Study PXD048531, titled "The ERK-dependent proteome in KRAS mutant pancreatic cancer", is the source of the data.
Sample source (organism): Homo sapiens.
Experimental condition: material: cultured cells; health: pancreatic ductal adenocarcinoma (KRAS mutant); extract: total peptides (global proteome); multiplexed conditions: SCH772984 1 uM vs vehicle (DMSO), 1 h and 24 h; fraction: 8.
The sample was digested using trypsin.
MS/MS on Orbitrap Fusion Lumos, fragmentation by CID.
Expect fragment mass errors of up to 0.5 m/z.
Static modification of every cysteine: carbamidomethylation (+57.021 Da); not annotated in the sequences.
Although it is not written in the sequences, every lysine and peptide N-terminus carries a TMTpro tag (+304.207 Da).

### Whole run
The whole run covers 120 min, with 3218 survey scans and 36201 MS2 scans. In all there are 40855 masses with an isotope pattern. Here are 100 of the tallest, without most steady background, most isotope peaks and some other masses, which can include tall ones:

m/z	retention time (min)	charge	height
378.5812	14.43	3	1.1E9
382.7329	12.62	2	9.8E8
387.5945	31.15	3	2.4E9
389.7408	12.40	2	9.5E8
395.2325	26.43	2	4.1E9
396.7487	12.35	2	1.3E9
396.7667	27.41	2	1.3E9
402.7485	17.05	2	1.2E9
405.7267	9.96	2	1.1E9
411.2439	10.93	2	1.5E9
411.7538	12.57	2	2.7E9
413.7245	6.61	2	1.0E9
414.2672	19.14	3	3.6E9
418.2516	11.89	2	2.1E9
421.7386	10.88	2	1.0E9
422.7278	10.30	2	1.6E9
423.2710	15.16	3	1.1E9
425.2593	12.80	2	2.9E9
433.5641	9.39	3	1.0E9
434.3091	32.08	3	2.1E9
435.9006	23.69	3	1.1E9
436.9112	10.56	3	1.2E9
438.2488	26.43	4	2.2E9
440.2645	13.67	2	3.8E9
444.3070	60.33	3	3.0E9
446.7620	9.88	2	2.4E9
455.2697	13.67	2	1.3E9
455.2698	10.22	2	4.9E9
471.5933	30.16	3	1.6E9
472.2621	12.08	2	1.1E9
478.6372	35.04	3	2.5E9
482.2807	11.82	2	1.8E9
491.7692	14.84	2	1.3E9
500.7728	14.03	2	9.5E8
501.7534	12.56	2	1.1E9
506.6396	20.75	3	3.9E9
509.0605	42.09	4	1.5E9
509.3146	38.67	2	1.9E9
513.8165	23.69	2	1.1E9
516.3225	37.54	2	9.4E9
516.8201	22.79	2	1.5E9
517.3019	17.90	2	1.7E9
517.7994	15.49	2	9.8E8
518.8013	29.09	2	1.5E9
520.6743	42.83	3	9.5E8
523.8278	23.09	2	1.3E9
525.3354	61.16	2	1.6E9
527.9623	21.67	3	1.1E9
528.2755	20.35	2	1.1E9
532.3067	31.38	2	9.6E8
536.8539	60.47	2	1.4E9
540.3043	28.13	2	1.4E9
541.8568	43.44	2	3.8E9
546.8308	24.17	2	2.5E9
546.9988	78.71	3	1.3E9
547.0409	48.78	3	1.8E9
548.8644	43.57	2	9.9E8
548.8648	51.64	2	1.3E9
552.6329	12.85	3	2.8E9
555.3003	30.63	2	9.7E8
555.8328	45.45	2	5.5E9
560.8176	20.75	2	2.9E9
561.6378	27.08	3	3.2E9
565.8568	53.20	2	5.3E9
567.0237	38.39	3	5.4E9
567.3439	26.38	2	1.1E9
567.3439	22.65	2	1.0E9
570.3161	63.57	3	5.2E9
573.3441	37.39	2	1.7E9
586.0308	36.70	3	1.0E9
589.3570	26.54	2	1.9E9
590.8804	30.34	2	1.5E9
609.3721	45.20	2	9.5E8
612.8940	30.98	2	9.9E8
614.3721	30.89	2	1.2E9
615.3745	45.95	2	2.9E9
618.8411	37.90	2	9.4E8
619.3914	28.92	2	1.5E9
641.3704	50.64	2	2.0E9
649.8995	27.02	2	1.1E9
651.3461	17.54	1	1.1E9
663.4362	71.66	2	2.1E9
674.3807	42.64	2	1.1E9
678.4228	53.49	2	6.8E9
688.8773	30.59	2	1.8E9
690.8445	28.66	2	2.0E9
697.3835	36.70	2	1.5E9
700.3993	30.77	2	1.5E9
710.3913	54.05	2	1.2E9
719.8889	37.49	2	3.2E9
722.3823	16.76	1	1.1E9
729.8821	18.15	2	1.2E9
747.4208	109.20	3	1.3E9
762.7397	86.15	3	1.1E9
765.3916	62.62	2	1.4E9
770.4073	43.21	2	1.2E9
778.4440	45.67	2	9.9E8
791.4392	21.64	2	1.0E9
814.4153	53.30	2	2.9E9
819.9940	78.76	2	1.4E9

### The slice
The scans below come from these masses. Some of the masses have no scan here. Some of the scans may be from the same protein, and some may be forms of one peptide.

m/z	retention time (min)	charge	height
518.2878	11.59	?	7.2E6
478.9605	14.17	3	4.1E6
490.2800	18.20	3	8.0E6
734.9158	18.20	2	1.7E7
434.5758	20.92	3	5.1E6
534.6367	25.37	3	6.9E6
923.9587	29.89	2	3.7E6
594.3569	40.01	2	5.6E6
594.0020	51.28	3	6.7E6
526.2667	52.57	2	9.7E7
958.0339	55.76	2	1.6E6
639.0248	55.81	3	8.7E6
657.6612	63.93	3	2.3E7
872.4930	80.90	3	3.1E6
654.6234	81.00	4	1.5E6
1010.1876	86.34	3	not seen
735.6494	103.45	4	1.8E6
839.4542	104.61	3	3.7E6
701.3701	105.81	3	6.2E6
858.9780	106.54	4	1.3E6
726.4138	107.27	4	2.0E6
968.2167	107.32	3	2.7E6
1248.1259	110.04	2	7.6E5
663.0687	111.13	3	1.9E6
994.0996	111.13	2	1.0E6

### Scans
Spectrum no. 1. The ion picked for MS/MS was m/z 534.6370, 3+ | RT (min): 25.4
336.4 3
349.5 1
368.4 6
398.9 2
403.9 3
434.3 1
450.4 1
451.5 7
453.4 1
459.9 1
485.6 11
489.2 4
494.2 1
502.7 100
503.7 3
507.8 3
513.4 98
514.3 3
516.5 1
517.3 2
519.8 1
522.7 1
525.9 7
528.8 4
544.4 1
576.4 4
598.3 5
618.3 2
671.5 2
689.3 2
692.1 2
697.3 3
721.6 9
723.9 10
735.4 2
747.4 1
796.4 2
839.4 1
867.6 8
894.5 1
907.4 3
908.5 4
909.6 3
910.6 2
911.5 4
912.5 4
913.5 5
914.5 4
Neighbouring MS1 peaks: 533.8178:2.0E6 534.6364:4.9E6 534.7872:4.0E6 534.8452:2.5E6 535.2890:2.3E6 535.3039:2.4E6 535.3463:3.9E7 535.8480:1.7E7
Top hit: TYQVAHM(ox)K
Estimated probability: 99%
Source protein: Multidrug resistance-associated protein 1 (ABCC1, P33527)
Fragment annotation:
m/z 451.5: y(1)
m/z 598.3: y(2)
m/z 735.4: y(3)
m/z 403.9: y(4)(2+)
m/z 697.3: b(3)
m/z 796.4: b(4)
m/z 867.6: b(5)
m/z 502.7: b(6)(2+)
m/z 576.4: b(7)(2+)

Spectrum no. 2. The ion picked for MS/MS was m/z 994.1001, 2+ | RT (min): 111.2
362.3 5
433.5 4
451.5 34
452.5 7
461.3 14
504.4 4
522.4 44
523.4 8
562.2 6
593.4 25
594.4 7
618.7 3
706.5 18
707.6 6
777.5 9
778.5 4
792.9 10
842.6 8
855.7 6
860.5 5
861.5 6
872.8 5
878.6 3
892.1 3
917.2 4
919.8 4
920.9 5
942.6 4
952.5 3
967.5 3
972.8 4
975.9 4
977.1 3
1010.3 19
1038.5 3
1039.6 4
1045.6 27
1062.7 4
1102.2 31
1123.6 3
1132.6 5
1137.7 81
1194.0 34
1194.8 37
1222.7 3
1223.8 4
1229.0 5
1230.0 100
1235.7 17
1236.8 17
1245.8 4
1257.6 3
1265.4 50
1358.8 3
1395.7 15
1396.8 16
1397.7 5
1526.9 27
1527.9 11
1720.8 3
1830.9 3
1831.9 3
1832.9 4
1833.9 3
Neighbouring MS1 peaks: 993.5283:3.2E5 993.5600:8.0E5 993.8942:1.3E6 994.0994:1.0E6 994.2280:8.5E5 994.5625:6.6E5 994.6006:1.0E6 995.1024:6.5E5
Top hit: GVPALLSPELLYALAR
Estimated probability: 90%
Source protein: Fucose mutarotase (FUOM, A2VDF0)
Fragment annotation:
m/z 593.4: y(5)
m/z 706.5: y(6)
m/z 1045.6: y(9)
m/z 1132.6: y(10)
m/z 1245.8: y(11)
m/z 1358.8: y(12)
m/z 1526.9: y(14)
m/z 362.3: b(1)
m/z 461.3: b(2)
m/z 855.7: b(6)
m/z 942.6: b(7)
m/z 1039.6: b(8)
m/z 594.4: y(5) M+1
m/z 707.6: y(6) M+1
m/z 1527.9: y(14) M+1

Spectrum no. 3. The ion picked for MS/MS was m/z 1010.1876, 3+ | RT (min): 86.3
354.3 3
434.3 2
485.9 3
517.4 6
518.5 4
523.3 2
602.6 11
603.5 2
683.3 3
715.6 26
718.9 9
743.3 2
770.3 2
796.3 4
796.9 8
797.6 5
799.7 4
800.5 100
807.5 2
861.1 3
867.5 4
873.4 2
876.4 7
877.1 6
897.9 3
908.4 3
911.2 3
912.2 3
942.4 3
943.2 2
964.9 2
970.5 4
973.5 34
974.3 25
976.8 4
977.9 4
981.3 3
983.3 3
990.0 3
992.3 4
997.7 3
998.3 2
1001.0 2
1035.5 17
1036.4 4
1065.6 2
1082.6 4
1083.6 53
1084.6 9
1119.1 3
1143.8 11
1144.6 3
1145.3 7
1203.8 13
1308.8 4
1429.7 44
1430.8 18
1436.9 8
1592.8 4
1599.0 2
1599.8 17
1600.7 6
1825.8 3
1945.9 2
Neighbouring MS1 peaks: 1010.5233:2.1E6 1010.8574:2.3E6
Top hit: EPAPAEALPQQYPEPAPAALCGPPPR
Estimated probability: 99%
Source protein: Interferon regulatory factor 2-binding protein 1 (IRF2BP1, Q8IU81)
Fragment annotation:
m/z 523.3: y(5)
m/z 683.3: y(6)
m/z 867.5: y(8)
m/z 1035.5: y(10)
m/z 1203.8: y(12)
m/z 1429.7: y(14)
m/z 715.6: y(14)(2+)
m/z 1592.8: y(15)
m/z 796.9: y(15)(2+)
m/z 861.1: y(16)(2+)
m/z 1945.9: y(18)
m/z 973.5: y(18)(2+)
m/z 434.3: b(1)
m/z 970.5: b(7)
m/z 1083.6: b(8)
m/z 1308.8: b(10)
m/z 1436.9: b(11)
m/z 718.9: b(11)(2+)
m/z 1599.8: b(12)
m/z 800.5: b(12)(2+)
m/z 997.7: b(16)(2+)
m/z 602.6: b(3) or y(12)(2+)
m/z 1036.4: y(10) M+1
m/z 1084.6: b(8) M+1
m/z 1430.8: y(14) M+1
m/z 1600.7: b(12) M+1

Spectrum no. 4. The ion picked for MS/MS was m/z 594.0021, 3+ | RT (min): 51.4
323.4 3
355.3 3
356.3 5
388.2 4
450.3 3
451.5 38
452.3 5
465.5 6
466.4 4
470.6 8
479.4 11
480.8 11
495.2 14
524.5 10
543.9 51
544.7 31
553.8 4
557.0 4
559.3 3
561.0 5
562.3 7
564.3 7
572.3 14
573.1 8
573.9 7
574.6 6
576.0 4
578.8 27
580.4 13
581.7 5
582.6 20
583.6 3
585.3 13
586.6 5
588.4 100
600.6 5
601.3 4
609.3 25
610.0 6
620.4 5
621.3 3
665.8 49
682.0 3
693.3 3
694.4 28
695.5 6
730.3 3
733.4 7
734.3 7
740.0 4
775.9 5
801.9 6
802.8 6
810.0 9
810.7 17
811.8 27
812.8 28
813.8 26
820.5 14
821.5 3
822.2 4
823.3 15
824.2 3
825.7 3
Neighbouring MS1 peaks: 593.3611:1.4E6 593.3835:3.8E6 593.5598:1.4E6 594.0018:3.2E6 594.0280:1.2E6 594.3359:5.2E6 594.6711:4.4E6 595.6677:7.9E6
Top hit: LMALSHENEK
Estimated probability: 99%
Source protein: Optineurin (OPTN, Q96CV9)
Fragment annotation:
m/z 451.5: y(1)
m/z 580.4: y(2)
m/z 694.4: y(3)
m/z 823.3: y(4)
m/z 480.8: y(5)(2+)
m/z 524.5: y(6)(2+)
m/z 620.4: b(3)
m/z 733.4: b(4)
m/z 820.5: b(5)
m/z 479.4: b(6)(2+)
m/z 543.9: b(7)(2+)
m/z 665.8: b(9)(2+)
m/z 470.6: b(6)-H2O(2+)
m/z 588.4: parent-H2O(3+)
m/z 452.3: y(1) M+1
m/z 695.5: y(3) M+1
m/z 821.5: b(5) M+1
m/z 824.2: y(4) M+1

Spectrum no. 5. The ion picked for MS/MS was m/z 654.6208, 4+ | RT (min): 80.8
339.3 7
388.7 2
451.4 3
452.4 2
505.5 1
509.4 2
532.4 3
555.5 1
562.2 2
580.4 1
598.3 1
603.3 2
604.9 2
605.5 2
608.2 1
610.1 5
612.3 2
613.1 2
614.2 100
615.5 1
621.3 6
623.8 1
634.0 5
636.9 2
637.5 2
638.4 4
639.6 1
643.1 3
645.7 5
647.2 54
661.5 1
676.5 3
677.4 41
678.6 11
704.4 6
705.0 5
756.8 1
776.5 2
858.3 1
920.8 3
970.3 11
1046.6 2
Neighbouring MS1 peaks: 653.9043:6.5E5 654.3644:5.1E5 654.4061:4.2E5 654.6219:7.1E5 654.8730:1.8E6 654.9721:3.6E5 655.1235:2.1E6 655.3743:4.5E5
Top hit: WQETCVDAIKVPEK
Estimated probability: 99%
Source protein: BAR/IMD domain-containing adapter protein 2-like 1 (BAIAP2L1, Q9UHR4)
Fragment annotation:
m/z 451.4: y(1)
m/z 677.4: y(3)
m/z 339.3: y(3)(2+)
m/z 388.7: y(4)(2+)
m/z 604.9: y(5)(2+)
m/z 704.4: b(9)(2+)
m/z 920.8: b(10)(2+)
m/z 970.3: b(11)(2+)
m/z 678.6: y(3) M+1

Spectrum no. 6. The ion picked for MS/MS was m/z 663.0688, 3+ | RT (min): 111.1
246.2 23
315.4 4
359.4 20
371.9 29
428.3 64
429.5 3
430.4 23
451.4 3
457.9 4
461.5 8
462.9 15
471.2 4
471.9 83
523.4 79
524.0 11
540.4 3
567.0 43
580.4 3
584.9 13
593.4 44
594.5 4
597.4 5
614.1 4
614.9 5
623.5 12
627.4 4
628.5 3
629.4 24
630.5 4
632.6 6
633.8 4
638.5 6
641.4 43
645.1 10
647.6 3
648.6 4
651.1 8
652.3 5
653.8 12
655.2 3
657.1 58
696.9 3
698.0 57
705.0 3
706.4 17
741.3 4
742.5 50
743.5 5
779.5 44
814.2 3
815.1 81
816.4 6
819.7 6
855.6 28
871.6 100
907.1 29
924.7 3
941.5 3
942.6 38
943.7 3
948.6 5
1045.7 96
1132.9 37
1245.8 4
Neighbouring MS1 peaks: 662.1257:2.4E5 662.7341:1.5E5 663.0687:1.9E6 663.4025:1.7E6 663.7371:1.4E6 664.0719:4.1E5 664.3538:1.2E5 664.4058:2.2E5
The same neutral mass as scan 2, in a different charge state and at about the same time. The peaks in common include that scan's b(6), b(7), y(5), y(6), y(9), y(10) and y(11).
Top hit: GVPALLSPELLYALAR
Estimated probability: 99%
Source protein: Fucose mutarotase (FUOM, A2VDF0)
Fragment annotation:
m/z 246.2: y(2)
m/z 359.4: y(3)
m/z 430.4: y(4)
m/z 593.4: y(5)
m/z 706.4: y(6)
m/z 948.6: y(8)
m/z 1045.7: y(9)
m/z 523.4: y(9)(2+)
m/z 1132.9: y(10)
m/z 567.0: y(10)(2+)
m/z 1245.8: y(11)
m/z 623.5: y(11)(2+)
m/z 629.4: b(4)
m/z 742.5: b(5)
m/z 371.9: b(5)(2+)
m/z 855.6: b(6)
m/z 942.6: b(7)
m/z 471.9: b(7)(2+)
m/z 584.9: b(9)(2+)
m/z 641.4: b(10)(2+)
m/z 698.0: b(11)(2+)
m/z 779.5: b(12)(2+)
m/z 815.1: b(13)(2+)
m/z 871.6: b(14)(2+)
m/z 907.1: b(15)(2+)
m/z 540.4: b(3)-H2O
m/z 924.7: b(7)-H2O
m/z 632.6: b(10)-H2O(2+)
m/z 657.1: parent-H2O(3+)
m/z 594.5: y(5) M+1
m/z 630.5: b(4) M+1
m/z 743.5: b(5) M+1
m/z 943.7: b(7) M+1

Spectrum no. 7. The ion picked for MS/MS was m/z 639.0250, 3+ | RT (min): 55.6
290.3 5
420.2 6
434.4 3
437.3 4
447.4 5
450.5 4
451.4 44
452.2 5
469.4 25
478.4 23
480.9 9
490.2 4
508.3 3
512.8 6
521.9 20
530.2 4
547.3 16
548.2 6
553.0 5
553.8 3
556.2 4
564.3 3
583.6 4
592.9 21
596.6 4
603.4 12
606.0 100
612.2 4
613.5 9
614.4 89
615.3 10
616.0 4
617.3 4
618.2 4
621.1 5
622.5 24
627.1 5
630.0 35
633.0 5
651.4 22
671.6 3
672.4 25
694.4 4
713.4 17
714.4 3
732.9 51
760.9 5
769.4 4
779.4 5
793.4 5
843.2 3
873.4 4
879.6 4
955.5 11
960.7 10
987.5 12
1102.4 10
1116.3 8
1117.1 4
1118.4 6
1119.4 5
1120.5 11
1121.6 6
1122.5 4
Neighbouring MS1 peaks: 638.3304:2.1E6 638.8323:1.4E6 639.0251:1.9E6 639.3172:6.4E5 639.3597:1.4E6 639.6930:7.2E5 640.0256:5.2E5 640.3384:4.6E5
Top hit: AAPQPSVSCVYK
Estimated probability: 99%
Source protein: Vitamin K-dependent gamma-carboxylase (GGCX, P38435)
Fragment annotation:
m/z 451.4: y(1)
m/z 614.4: y(2)
m/z 713.4: y(3)
m/z 873.4: y(4)
m/z 960.7: y(5)
m/z 480.9: y(5)(2+)
m/z 622.5: y(8)(2+)
m/z 447.4: b(2)
m/z 672.4: b(4)
m/z 769.4: b(5)
m/z 955.5: b(7)
m/z 478.4: b(7)(2+)
m/z 651.4: b(10)(2+)
m/z 732.9: b(11)(2+)
m/z 613.5: y(8)-H2O(2+)
m/z 469.4: b(7)-H2O(2+)
m/z 592.9: b(9)-H2O(2+)
m/z 452.2: y(1) M+1
m/z 615.3: y(2) M+1
m/z 714.4: y(3) M+1

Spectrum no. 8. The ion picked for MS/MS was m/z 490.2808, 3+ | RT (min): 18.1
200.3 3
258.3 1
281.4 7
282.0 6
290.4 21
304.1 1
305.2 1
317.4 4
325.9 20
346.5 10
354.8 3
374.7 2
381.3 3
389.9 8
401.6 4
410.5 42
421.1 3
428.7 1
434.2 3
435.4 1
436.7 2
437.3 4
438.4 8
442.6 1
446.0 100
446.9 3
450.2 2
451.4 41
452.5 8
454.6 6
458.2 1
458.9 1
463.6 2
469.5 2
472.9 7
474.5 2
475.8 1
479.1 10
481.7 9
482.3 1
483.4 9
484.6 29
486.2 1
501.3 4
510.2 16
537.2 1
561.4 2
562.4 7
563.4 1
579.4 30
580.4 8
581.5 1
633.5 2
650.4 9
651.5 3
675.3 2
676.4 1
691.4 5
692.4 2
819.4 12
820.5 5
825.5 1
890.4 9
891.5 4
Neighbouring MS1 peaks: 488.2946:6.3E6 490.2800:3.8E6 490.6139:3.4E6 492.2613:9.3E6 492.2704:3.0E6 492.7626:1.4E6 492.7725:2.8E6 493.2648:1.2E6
Top hit: EQEQAQK
Estimated probability: 99%
Source protein: SCY1-like protein 2 (SCYL2, Q6P3W7)
Fragment annotation:
m/z 451.4: y(1)
m/z 579.4: y(2)
m/z 290.4: y(2)(2+)
m/z 650.4: y(3)
m/z 325.9: y(3)(2+)
m/z 389.9: y(4)(2+)
m/z 434.2: b(1)
m/z 691.4: b(3)
m/z 346.5: b(3)(2+)
m/z 819.4: b(4)
m/z 410.5: b(4)(2+)
m/z 890.4: b(5)
m/z 446.0: b(5)(2+)
m/z 484.6: parent-H2O(3+)
m/z 435.4: b(1) M+1
m/z 452.5: y(1) M+1
m/z 580.4: y(2) M+1
m/z 651.5: y(3) M+1
m/z 692.4: b(3) M+1
m/z 820.5: b(4) M+1
m/z 891.5: b(5) M+1

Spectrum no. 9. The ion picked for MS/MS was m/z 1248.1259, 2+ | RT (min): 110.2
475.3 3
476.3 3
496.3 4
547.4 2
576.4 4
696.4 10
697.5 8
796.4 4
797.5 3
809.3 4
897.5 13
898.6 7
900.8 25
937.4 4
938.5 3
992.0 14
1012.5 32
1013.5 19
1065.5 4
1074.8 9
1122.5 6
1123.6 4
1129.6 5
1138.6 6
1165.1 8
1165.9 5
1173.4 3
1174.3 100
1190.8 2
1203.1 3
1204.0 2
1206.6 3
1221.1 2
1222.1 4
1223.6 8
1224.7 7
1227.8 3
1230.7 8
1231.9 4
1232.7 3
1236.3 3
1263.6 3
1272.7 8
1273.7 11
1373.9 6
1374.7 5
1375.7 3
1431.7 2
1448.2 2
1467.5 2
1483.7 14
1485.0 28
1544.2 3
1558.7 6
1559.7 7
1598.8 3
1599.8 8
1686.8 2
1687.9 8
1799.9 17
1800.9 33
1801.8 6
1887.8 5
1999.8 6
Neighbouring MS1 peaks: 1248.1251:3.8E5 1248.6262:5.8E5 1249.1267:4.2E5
Top hit: AVTGYTDPYTGQQISLFQAM
Estimated probability: 99%
Source protein: Epiplakin (EPPK1, P58107)
Fragment annotation:
m/z 496.3: y(4)
m/z 696.4: y(6)
m/z 809.3: y(7)
m/z 937.4: y(8)
m/z 1065.5: y(9)
m/z 1122.5: y(10)
m/z 1223.6: y(11)
m/z 1483.7: y(13)
m/z 1598.8: y(14)
m/z 475.3: b(2)
m/z 576.4: b(3)
m/z 796.4: b(5)
m/z 897.5: b(6)
m/z 1012.5: b(7)
m/z 1272.7: b(9)
m/z 1558.7: b(12)
m/z 1686.8: b(13)
m/z 1799.9: b(14)
m/z 1206.6: y(11)-NH3
m/z 898.6: b(6) M+1
m/z 1013.5: b(7) M+1
m/z 1123.6: y(10) M+1
m/z 1224.7: y(11) M+1
m/z 1559.7: b(12) M+1

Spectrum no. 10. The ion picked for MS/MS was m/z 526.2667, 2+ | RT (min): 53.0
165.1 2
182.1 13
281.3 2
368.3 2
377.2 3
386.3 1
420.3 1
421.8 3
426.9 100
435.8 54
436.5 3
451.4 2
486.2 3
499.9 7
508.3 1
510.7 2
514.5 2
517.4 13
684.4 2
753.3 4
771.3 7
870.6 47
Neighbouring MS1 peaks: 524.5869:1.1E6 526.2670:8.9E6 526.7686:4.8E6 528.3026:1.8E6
Top hit: unknown

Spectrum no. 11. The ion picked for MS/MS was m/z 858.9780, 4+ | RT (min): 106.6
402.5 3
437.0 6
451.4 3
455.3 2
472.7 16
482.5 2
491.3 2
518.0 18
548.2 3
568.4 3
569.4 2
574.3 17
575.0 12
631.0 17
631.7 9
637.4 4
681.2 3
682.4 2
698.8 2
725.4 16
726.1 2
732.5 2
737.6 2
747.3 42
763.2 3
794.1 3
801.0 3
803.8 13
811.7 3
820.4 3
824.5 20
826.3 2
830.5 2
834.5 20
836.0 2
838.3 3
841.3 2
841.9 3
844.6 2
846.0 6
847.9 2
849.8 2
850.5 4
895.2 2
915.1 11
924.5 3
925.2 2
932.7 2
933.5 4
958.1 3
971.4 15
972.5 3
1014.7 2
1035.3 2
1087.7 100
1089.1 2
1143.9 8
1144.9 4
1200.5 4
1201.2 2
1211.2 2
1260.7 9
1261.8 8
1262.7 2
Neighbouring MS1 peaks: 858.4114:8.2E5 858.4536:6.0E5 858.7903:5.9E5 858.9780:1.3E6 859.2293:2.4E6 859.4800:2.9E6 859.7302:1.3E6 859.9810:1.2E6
Top hit: SVIQACALLPDLEILPSGDRTEIGEK
Estimated probability: 99%
Source protein: Multidrug resistance-associated protein 1 (ABCC1, P33527)
Fragment annotation:
m/z 451.4: y(1)
m/z 637.4: y(3)
m/z 747.3: y(11)(2+)
m/z 924.5: y(14)(2+)
m/z 725.4: y(17)(3+)
m/z 1143.9: y(18)(2+)
m/z 1200.5: y(19)(2+)
m/z 824.5: y(20)(3+)
m/z 491.3: b(2)
m/z 518.0: b(7)(2+)
m/z 1260.7: b(9)
m/z 631.0: b(9)(2+)
m/z 971.4: b(15)(2+)
m/z 803.8: y(12)(2+) or b(5)
m/z 1261.8: b(9) M+1

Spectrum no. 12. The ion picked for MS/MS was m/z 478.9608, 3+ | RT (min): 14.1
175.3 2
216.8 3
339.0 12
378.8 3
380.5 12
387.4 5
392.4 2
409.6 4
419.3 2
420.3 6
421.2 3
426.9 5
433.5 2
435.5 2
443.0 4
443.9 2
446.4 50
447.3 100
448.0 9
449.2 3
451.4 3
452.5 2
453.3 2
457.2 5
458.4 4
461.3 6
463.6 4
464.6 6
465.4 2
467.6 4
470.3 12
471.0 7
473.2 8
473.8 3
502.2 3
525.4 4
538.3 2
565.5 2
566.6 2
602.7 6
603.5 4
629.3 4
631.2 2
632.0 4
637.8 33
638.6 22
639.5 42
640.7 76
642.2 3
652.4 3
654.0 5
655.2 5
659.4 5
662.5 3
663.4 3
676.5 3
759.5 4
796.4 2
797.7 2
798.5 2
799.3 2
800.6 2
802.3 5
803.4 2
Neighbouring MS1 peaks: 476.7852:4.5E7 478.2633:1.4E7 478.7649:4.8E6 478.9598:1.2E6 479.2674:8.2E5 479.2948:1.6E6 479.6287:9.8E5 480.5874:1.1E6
Top hit: RTNPPGGK
Estimated probability: 90%
Source protein: Jupiter microtubule associated homolog 2 (JPT2, Q9H910)
Fragment annotation:
m/z 451.4: y(1)
m/z 662.5: y(4)
m/z 759.5: y(5)
m/z 380.5: y(5)(2+)
m/z 461.3: b(1)
m/z 676.5: b(3)
m/z 339.0: b(3)(2+)

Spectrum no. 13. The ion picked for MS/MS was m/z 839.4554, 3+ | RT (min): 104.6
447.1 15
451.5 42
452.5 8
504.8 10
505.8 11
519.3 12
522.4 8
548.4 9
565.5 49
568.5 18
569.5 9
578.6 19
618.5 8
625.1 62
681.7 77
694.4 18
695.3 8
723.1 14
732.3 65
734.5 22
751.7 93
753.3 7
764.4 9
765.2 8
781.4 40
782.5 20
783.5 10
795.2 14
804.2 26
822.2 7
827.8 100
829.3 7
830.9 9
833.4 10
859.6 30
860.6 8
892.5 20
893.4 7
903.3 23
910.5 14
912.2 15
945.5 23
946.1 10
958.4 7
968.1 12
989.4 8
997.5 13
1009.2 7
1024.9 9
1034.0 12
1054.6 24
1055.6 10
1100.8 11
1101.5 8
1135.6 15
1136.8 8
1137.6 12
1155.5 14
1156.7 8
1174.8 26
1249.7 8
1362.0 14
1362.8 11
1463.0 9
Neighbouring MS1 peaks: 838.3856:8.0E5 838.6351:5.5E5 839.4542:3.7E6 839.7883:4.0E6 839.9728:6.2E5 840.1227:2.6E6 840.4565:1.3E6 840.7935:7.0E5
Top hit: VFNNIGADLLTGSESENK
Estimated probability: 99%
Source protein: SCY1-like protein 2 (SCYL2, Q6P3W7)
Fragment annotation:
m/z 451.5: y(1)
m/z 565.5: y(2)
m/z 694.4: y(3)
m/z 781.4: y(4)
m/z 910.5: y(5)
m/z 997.5: y(6)
m/z 1054.6: y(7)
m/z 1155.5: y(8)
m/z 892.5: b(5)
m/z 1135.6: b(8)
m/z 625.1: b(9)(2+)
m/z 1362.0: b(10)
m/z 681.7: b(10)(2+)
m/z 1463.0: b(11)
m/z 732.3: b(11)(2+)
m/z 912.2: b(15)(2+)
m/z 1034.0: b(17)(2+)
m/z 548.4: y(2)-NH3
m/z 764.4: y(4)-NH3
m/z 1137.6: y(8)-H2O
m/z 723.1: b(11)-H2O(2+)
m/z 751.7: b(12)-H2O(2+)
m/z 795.2: b(13)-H2O(2+)
m/z 859.6: b(14)-H2O(2+)
m/z 804.2: b(13)(2+) or y(13)-H2O(2+)
m/z 452.5: y(1) M+1
m/z 695.3: y(3) M+1
m/z 782.5: y(4) M+1
m/z 1055.6: y(7) M+1
m/z 1156.7: y(8) M+1
m/z 1362.8: b(10) M+1

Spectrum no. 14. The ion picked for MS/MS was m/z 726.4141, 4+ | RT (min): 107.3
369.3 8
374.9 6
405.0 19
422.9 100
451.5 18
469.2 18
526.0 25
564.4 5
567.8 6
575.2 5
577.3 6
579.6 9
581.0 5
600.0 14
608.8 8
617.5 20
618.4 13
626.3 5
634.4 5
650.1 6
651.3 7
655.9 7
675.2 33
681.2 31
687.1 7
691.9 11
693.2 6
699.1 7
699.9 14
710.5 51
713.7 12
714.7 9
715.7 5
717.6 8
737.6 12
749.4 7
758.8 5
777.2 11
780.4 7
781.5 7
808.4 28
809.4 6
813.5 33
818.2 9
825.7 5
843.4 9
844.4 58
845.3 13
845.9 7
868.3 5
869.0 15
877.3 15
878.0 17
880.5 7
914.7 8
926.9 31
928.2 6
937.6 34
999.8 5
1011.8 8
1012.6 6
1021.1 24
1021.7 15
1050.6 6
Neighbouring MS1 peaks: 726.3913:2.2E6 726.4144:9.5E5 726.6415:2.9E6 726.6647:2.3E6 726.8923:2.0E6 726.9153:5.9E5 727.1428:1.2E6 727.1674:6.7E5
Top hit: MTLGTPPTLPNFNALSVPPAGAK
Estimated probability: 90%
Source protein: SCY1-like protein 2 (SCYL2, Q6P3W7)
Fragment annotation:
m/z 451.5: y(1)
m/z 579.6: y(3)
m/z 844.4: y(6)
m/z 422.9: y(6)(2+)
m/z 999.8: y(17)(2+)
m/z 808.4: b(5)
m/z 880.5: b(14)(2+)
m/z 1021.1: b(17)-H2O(2+)
m/z 809.4: b(5) M+1
m/z 845.3: y(6) M+1

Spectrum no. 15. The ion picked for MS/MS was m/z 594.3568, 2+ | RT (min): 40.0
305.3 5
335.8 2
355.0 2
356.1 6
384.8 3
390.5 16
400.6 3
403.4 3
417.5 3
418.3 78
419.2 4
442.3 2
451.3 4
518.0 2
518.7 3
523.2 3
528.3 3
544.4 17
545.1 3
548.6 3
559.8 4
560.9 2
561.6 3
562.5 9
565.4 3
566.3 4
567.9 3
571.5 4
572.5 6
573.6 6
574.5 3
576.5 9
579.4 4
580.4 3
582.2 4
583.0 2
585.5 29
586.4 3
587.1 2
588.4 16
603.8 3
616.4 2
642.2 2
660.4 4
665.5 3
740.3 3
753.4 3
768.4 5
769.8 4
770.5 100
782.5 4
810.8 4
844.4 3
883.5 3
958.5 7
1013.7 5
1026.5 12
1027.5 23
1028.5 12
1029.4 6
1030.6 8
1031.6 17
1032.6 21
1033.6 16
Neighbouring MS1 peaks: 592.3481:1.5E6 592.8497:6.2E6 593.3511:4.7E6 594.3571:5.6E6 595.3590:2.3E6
Top hit: LPGPVSSAR
Estimated probability: 80%
Runners-up: LPGPGSSLR (prob. 5%); none of these (prob. 15%)
Source protein: UPF0488 protein C8orf33 (C8orf33, Q9H7E9), if the peptide is right
Fragment annotation (top candidate):
m/z 616.4: y(6)
m/z 770.5: y(8)
m/z 418.3: b(1)
m/z 572.5: b(3)
m/z 1013.7: b(8)
m/z 390.5: a(1)
m/z 544.4: a(3)
m/z 585.5: parent-H2O(2+)
m/z 419.2: b(1) M+1

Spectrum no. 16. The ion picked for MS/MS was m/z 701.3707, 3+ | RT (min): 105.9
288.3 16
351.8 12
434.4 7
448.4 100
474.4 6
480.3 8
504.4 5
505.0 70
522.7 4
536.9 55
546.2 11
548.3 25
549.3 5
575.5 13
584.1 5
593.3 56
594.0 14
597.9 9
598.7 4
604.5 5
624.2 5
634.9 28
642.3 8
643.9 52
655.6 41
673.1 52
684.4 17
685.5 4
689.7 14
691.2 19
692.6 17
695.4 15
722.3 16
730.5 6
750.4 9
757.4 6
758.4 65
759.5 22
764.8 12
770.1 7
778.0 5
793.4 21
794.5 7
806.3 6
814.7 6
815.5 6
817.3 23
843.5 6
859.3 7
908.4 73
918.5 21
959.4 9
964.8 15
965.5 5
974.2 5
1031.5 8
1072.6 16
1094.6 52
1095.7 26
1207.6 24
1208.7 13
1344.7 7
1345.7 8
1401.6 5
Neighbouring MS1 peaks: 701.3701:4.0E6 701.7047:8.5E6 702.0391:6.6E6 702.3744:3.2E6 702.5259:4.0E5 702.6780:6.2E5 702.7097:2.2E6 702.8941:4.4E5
Top hit: ENPIHIWDAFTGELR
Estimated probability: 99%
Source protein: Telomerase Cajal body protein 1 (WRAP53, Q9BUR4)
Fragment annotation:
m/z 575.5: y(5)
m/z 722.3: y(6)
m/z 793.4: y(7)
m/z 908.4: y(8)
m/z 1094.6: y(9)
m/z 1207.6: y(10)
m/z 604.5: y(10)(2+)
m/z 1344.7: y(11)
m/z 673.1: y(11)(2+)
m/z 778.0: y(13)(2+)
m/z 434.4: b(1)
m/z 548.3: b(2)
m/z 758.4: b(4)
m/z 448.4: b(5)(2+)
m/z 505.0: b(6)(2+)
m/z 597.9: b(7)(2+)
m/z 655.6: b(8)(2+)
m/z 691.2: b(9)(2+)
m/z 764.8: b(10)(2+)
m/z 843.5: b(12)(2+)
m/z 964.8: b(14)(2+)
m/z 730.5: a(4)
m/z 288.3: y(2) or y(5)(2+)
m/z 695.4: parent-H2O(3+)
m/z 549.3: b(2) M+1
m/z 759.5: b(4) M+1
m/z 794.5: y(7) M+1
m/z 1095.7: y(9) M+1
m/z 1208.7: y(10) M+1

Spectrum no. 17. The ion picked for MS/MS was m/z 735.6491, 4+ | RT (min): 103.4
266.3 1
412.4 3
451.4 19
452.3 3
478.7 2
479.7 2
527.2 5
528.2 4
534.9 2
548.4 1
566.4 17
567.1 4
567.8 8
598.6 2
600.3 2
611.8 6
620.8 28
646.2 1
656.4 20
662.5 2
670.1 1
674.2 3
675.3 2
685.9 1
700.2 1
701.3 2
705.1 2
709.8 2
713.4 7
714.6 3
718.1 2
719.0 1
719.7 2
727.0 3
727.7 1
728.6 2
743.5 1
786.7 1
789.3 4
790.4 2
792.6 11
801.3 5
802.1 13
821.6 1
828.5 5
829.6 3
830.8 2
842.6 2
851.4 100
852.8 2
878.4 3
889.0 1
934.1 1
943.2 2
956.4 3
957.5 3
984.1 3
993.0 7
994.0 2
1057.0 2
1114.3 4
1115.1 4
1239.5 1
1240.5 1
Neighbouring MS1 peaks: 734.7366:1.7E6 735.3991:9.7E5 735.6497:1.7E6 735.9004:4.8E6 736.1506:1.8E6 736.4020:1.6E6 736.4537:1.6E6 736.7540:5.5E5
Top hit: HTLQLQGLDSGFVPSVQDFDK
Estimated probability: 99%
Source protein: Oxysterol-binding protein-related protein 9 (OSBPL9, Q96SU4)
Fragment annotation:
m/z 451.4: y(1)
m/z 566.4: y(2)
m/z 713.4: y(3)
m/z 828.5: y(4)
m/z 956.4: y(5)
m/z 478.7: y(5)(2+)
m/z 620.8: y(8)(2+)
m/z 656.4: b(3)
m/z 851.4: b(13)(2+)
m/z 1114.3: b(18)(2+)
m/z 792.6: b(12)-H2O(2+)
m/z 452.3: y(1) M+1
m/z 714.6: y(3) M+1
m/z 829.6: y(4) M+1

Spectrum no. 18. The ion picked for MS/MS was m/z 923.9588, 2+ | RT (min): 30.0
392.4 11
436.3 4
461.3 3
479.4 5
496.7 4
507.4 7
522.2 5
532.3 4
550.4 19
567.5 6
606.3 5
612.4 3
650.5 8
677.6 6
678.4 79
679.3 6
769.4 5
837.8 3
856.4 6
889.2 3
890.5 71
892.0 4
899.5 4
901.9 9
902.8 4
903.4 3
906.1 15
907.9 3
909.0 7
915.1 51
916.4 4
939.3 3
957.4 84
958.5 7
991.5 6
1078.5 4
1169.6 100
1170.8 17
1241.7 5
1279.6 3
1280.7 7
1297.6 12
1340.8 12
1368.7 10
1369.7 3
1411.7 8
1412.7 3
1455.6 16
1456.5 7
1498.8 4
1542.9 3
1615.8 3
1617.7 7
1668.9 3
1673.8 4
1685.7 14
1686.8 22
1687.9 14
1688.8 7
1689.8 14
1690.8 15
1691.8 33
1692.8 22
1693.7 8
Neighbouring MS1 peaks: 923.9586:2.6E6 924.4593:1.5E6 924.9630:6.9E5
Top hit: SSAQPDTSYVASSSR
Estimated probability: 99%
Source protein: Telomerase Cajal body protein 1 (WRAP53, Q9BUR4)
Fragment annotation:
m/z 436.3: y(4)
m/z 507.4: y(5)
m/z 606.3: y(6)
m/z 769.4: y(7)
m/z 856.4: y(8)
m/z 957.4: y(9)
m/z 1169.6: y(11)
m/z 1297.6: y(12)
m/z 1368.7: y(13)
m/z 1455.6: y(14)
m/z 392.4: b(1)
m/z 479.4: b(2)
m/z 550.4: b(3)
m/z 678.4: b(4)
m/z 890.5: b(6)
m/z 991.5: b(7)
m/z 1078.5: b(8)
m/z 1241.7: b(9)
m/z 1340.8: b(10)
m/z 1411.7: b(11)
m/z 1498.8: b(12)
m/z 1279.6: y(12)-H2O
m/z 1280.7: y(12)-NH3
m/z 461.3: b(2)-H2O
m/z 532.3: b(3)-H2O
m/z 650.5: a(4)
m/z 915.1: parent-H2O(2+)
m/z 679.3: b(4) M+1
m/z 958.5: y(9) M+1
m/z 1170.8: y(11) M+1
m/z 1369.7: y(13) M+1
m/z 1412.7: b(11) M+1
m/z 1456.5: y(14) M+1

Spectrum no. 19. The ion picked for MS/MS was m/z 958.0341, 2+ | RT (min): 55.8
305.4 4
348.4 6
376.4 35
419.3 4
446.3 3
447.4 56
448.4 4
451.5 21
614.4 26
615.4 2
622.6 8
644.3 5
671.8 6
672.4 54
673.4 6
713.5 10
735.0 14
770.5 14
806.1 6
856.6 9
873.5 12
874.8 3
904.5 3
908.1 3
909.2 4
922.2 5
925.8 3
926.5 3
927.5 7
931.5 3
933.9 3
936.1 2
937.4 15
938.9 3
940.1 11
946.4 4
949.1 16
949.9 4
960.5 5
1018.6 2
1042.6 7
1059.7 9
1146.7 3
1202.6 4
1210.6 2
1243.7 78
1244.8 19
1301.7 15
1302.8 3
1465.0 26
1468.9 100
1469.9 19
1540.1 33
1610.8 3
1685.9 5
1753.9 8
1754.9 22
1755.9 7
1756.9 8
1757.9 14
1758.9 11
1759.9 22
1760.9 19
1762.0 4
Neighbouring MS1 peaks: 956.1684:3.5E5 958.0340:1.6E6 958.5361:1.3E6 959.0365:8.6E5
Same neutral mass as scan 7, at another charge and at about the same time. Shared peaks include scan 7's b(2), b(4), y(1), y(2), y(3), y(4), y(5) and y(8)(2+).
Top hit: AAPQPSVSCVYK
Estimated probability: 99%
Source protein: Vitamin K-dependent gamma-carboxylase (GGCX, P38435)
Fragment annotation:
m/z 451.5: y(1)
m/z 614.4: y(2)
m/z 713.5: y(3)
m/z 873.5: y(4)
m/z 960.5: y(5)
m/z 1059.7: y(6)
m/z 1146.7: y(7)
m/z 1243.7: y(8)
m/z 622.6: y(8)(2+)
m/z 1468.9: y(10)
m/z 735.0: y(10)(2+)
m/z 1540.1: y(11)
m/z 770.5: y(11)(2+)
m/z 376.4: b(1)
m/z 447.4: b(2)
m/z 672.4: b(4)
m/z 856.6: b(6)
m/z 1202.6: b(9)
m/z 1301.7: b(10)
m/z 348.4: a(1)
m/z 419.3: a(2)
m/z 949.1: parent-H2O(2+)
m/z 448.4: b(2) M+1
m/z 615.4: y(2) M+1
m/z 673.4: b(4) M+1
m/z 1244.8: y(8) M+1
m/z 1302.8: b(10) M+1
m/z 1469.9: y(10) M+1

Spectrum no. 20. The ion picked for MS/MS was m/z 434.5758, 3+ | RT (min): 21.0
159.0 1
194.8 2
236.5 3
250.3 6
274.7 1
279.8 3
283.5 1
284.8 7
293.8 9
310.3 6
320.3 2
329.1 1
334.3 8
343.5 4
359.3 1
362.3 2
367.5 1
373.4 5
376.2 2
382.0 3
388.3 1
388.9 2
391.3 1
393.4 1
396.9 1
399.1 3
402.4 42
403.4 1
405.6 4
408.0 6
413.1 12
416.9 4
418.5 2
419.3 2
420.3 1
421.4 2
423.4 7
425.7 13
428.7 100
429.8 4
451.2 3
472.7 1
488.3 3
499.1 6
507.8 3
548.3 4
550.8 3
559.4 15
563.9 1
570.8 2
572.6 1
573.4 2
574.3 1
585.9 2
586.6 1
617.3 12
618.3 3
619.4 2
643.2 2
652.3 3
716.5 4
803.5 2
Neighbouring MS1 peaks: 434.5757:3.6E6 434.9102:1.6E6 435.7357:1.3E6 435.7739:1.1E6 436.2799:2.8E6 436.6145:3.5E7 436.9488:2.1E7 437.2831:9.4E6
Top hit: GHSVEEALR
Estimated probability: 99%
Source protein: Epiplakin (EPPK1, P58107)
Fragment annotation:
m/z 488.3: y(4)
m/z 617.3: y(5)
m/z 716.5: y(6)
m/z 803.5: y(7)
m/z 402.4: y(7)(2+)
m/z 362.3: b(1)
m/z 293.8: b(3)(2+)
m/z 408.0: b(5)(2+)
m/z 507.8: b(7)(2+)
m/z 428.7: parent-H2O(3+)
m/z 618.3: y(5) M+1

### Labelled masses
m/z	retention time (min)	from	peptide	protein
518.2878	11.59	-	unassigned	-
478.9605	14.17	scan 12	RTNPPGGK	JPT2
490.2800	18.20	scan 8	EQEQAQK	SCYL2
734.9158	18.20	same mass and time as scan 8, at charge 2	EQEQAQK	SCYL2
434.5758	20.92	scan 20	GHSVEEALR	EPPK1
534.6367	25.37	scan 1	TYQVAHM(ox)K	ABCC1
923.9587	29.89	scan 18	SSAQPDTSYVASSSR	WRAP53
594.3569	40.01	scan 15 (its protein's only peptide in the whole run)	LPGPVSSAR (uncertain)	C8orf33, if the peptide is right (rests on one peptide)
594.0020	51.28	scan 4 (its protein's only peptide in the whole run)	LMALSHENEK	OPTN (rests on one peptide)
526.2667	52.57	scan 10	unassigned	-
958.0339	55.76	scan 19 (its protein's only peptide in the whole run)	AAPQPSVSCVYK	GGCX (rests on one peptide)
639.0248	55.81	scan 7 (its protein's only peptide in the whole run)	AAPQPSVSCVYK	GGCX (rests on one peptide)
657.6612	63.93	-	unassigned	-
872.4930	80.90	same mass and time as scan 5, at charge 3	WQETCVDAIKVPEK	BAIAP2L1
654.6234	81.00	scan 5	WQETCVDAIKVPEK	BAIAP2L1
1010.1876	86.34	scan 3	EPAPAEALPQQYPEPAPAALCGPPPR	IRF2BP1
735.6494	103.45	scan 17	HTLQLQGLDSGFVPSVQDFDK	OSBPL9
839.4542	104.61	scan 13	VFNNIGADLLTGSESENK	SCYL2
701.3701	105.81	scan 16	ENPIHIWDAFTGELR	WRAP53
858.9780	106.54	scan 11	SVIQACALLPDLEILPSGDRTEIGEK	ABCC1
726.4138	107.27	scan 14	MTLGTPPTLPNFNALSVPPAGAK	SCYL2
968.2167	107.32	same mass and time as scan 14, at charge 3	MTLGTPPTLPNFNALSVPPAGAK	SCYL2
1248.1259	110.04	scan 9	AVTGYTDPYTGQQISLFQAM	EPPK1
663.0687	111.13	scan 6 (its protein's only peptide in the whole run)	GVPALLSPELLYALAR	FUOM (rests on one peptide)
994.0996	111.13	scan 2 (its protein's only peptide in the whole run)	GVPALLSPELLYALAR	FUOM (rests on one peptide)

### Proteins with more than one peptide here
- Scans 1 and 11: 2 peptides of Multidrug resistance-associated protein 1 (ABCC1, P33527). These scans cover residues 489-496 and 739-764 of its 1531 residues.
- Scans 8, 13 and 14: 3 peptides of SCY1-like protein 2 (SCYL2, Q6P3W7). These scans cover residues 648-665, 689-695 and 806-828 of its 929 residues.
- Scans 9 and 20: 2 peptides of Epiplakin (EPPK1, P58107). These scans cover residues 661-669 and 687-706 of its 5088 residues.
- Scans 16 and 18: 2 peptides of Telomerase Cajal body protein 1 (WRAP53, Q9BUR4). These scans cover residues 236-265 of its 548 residues.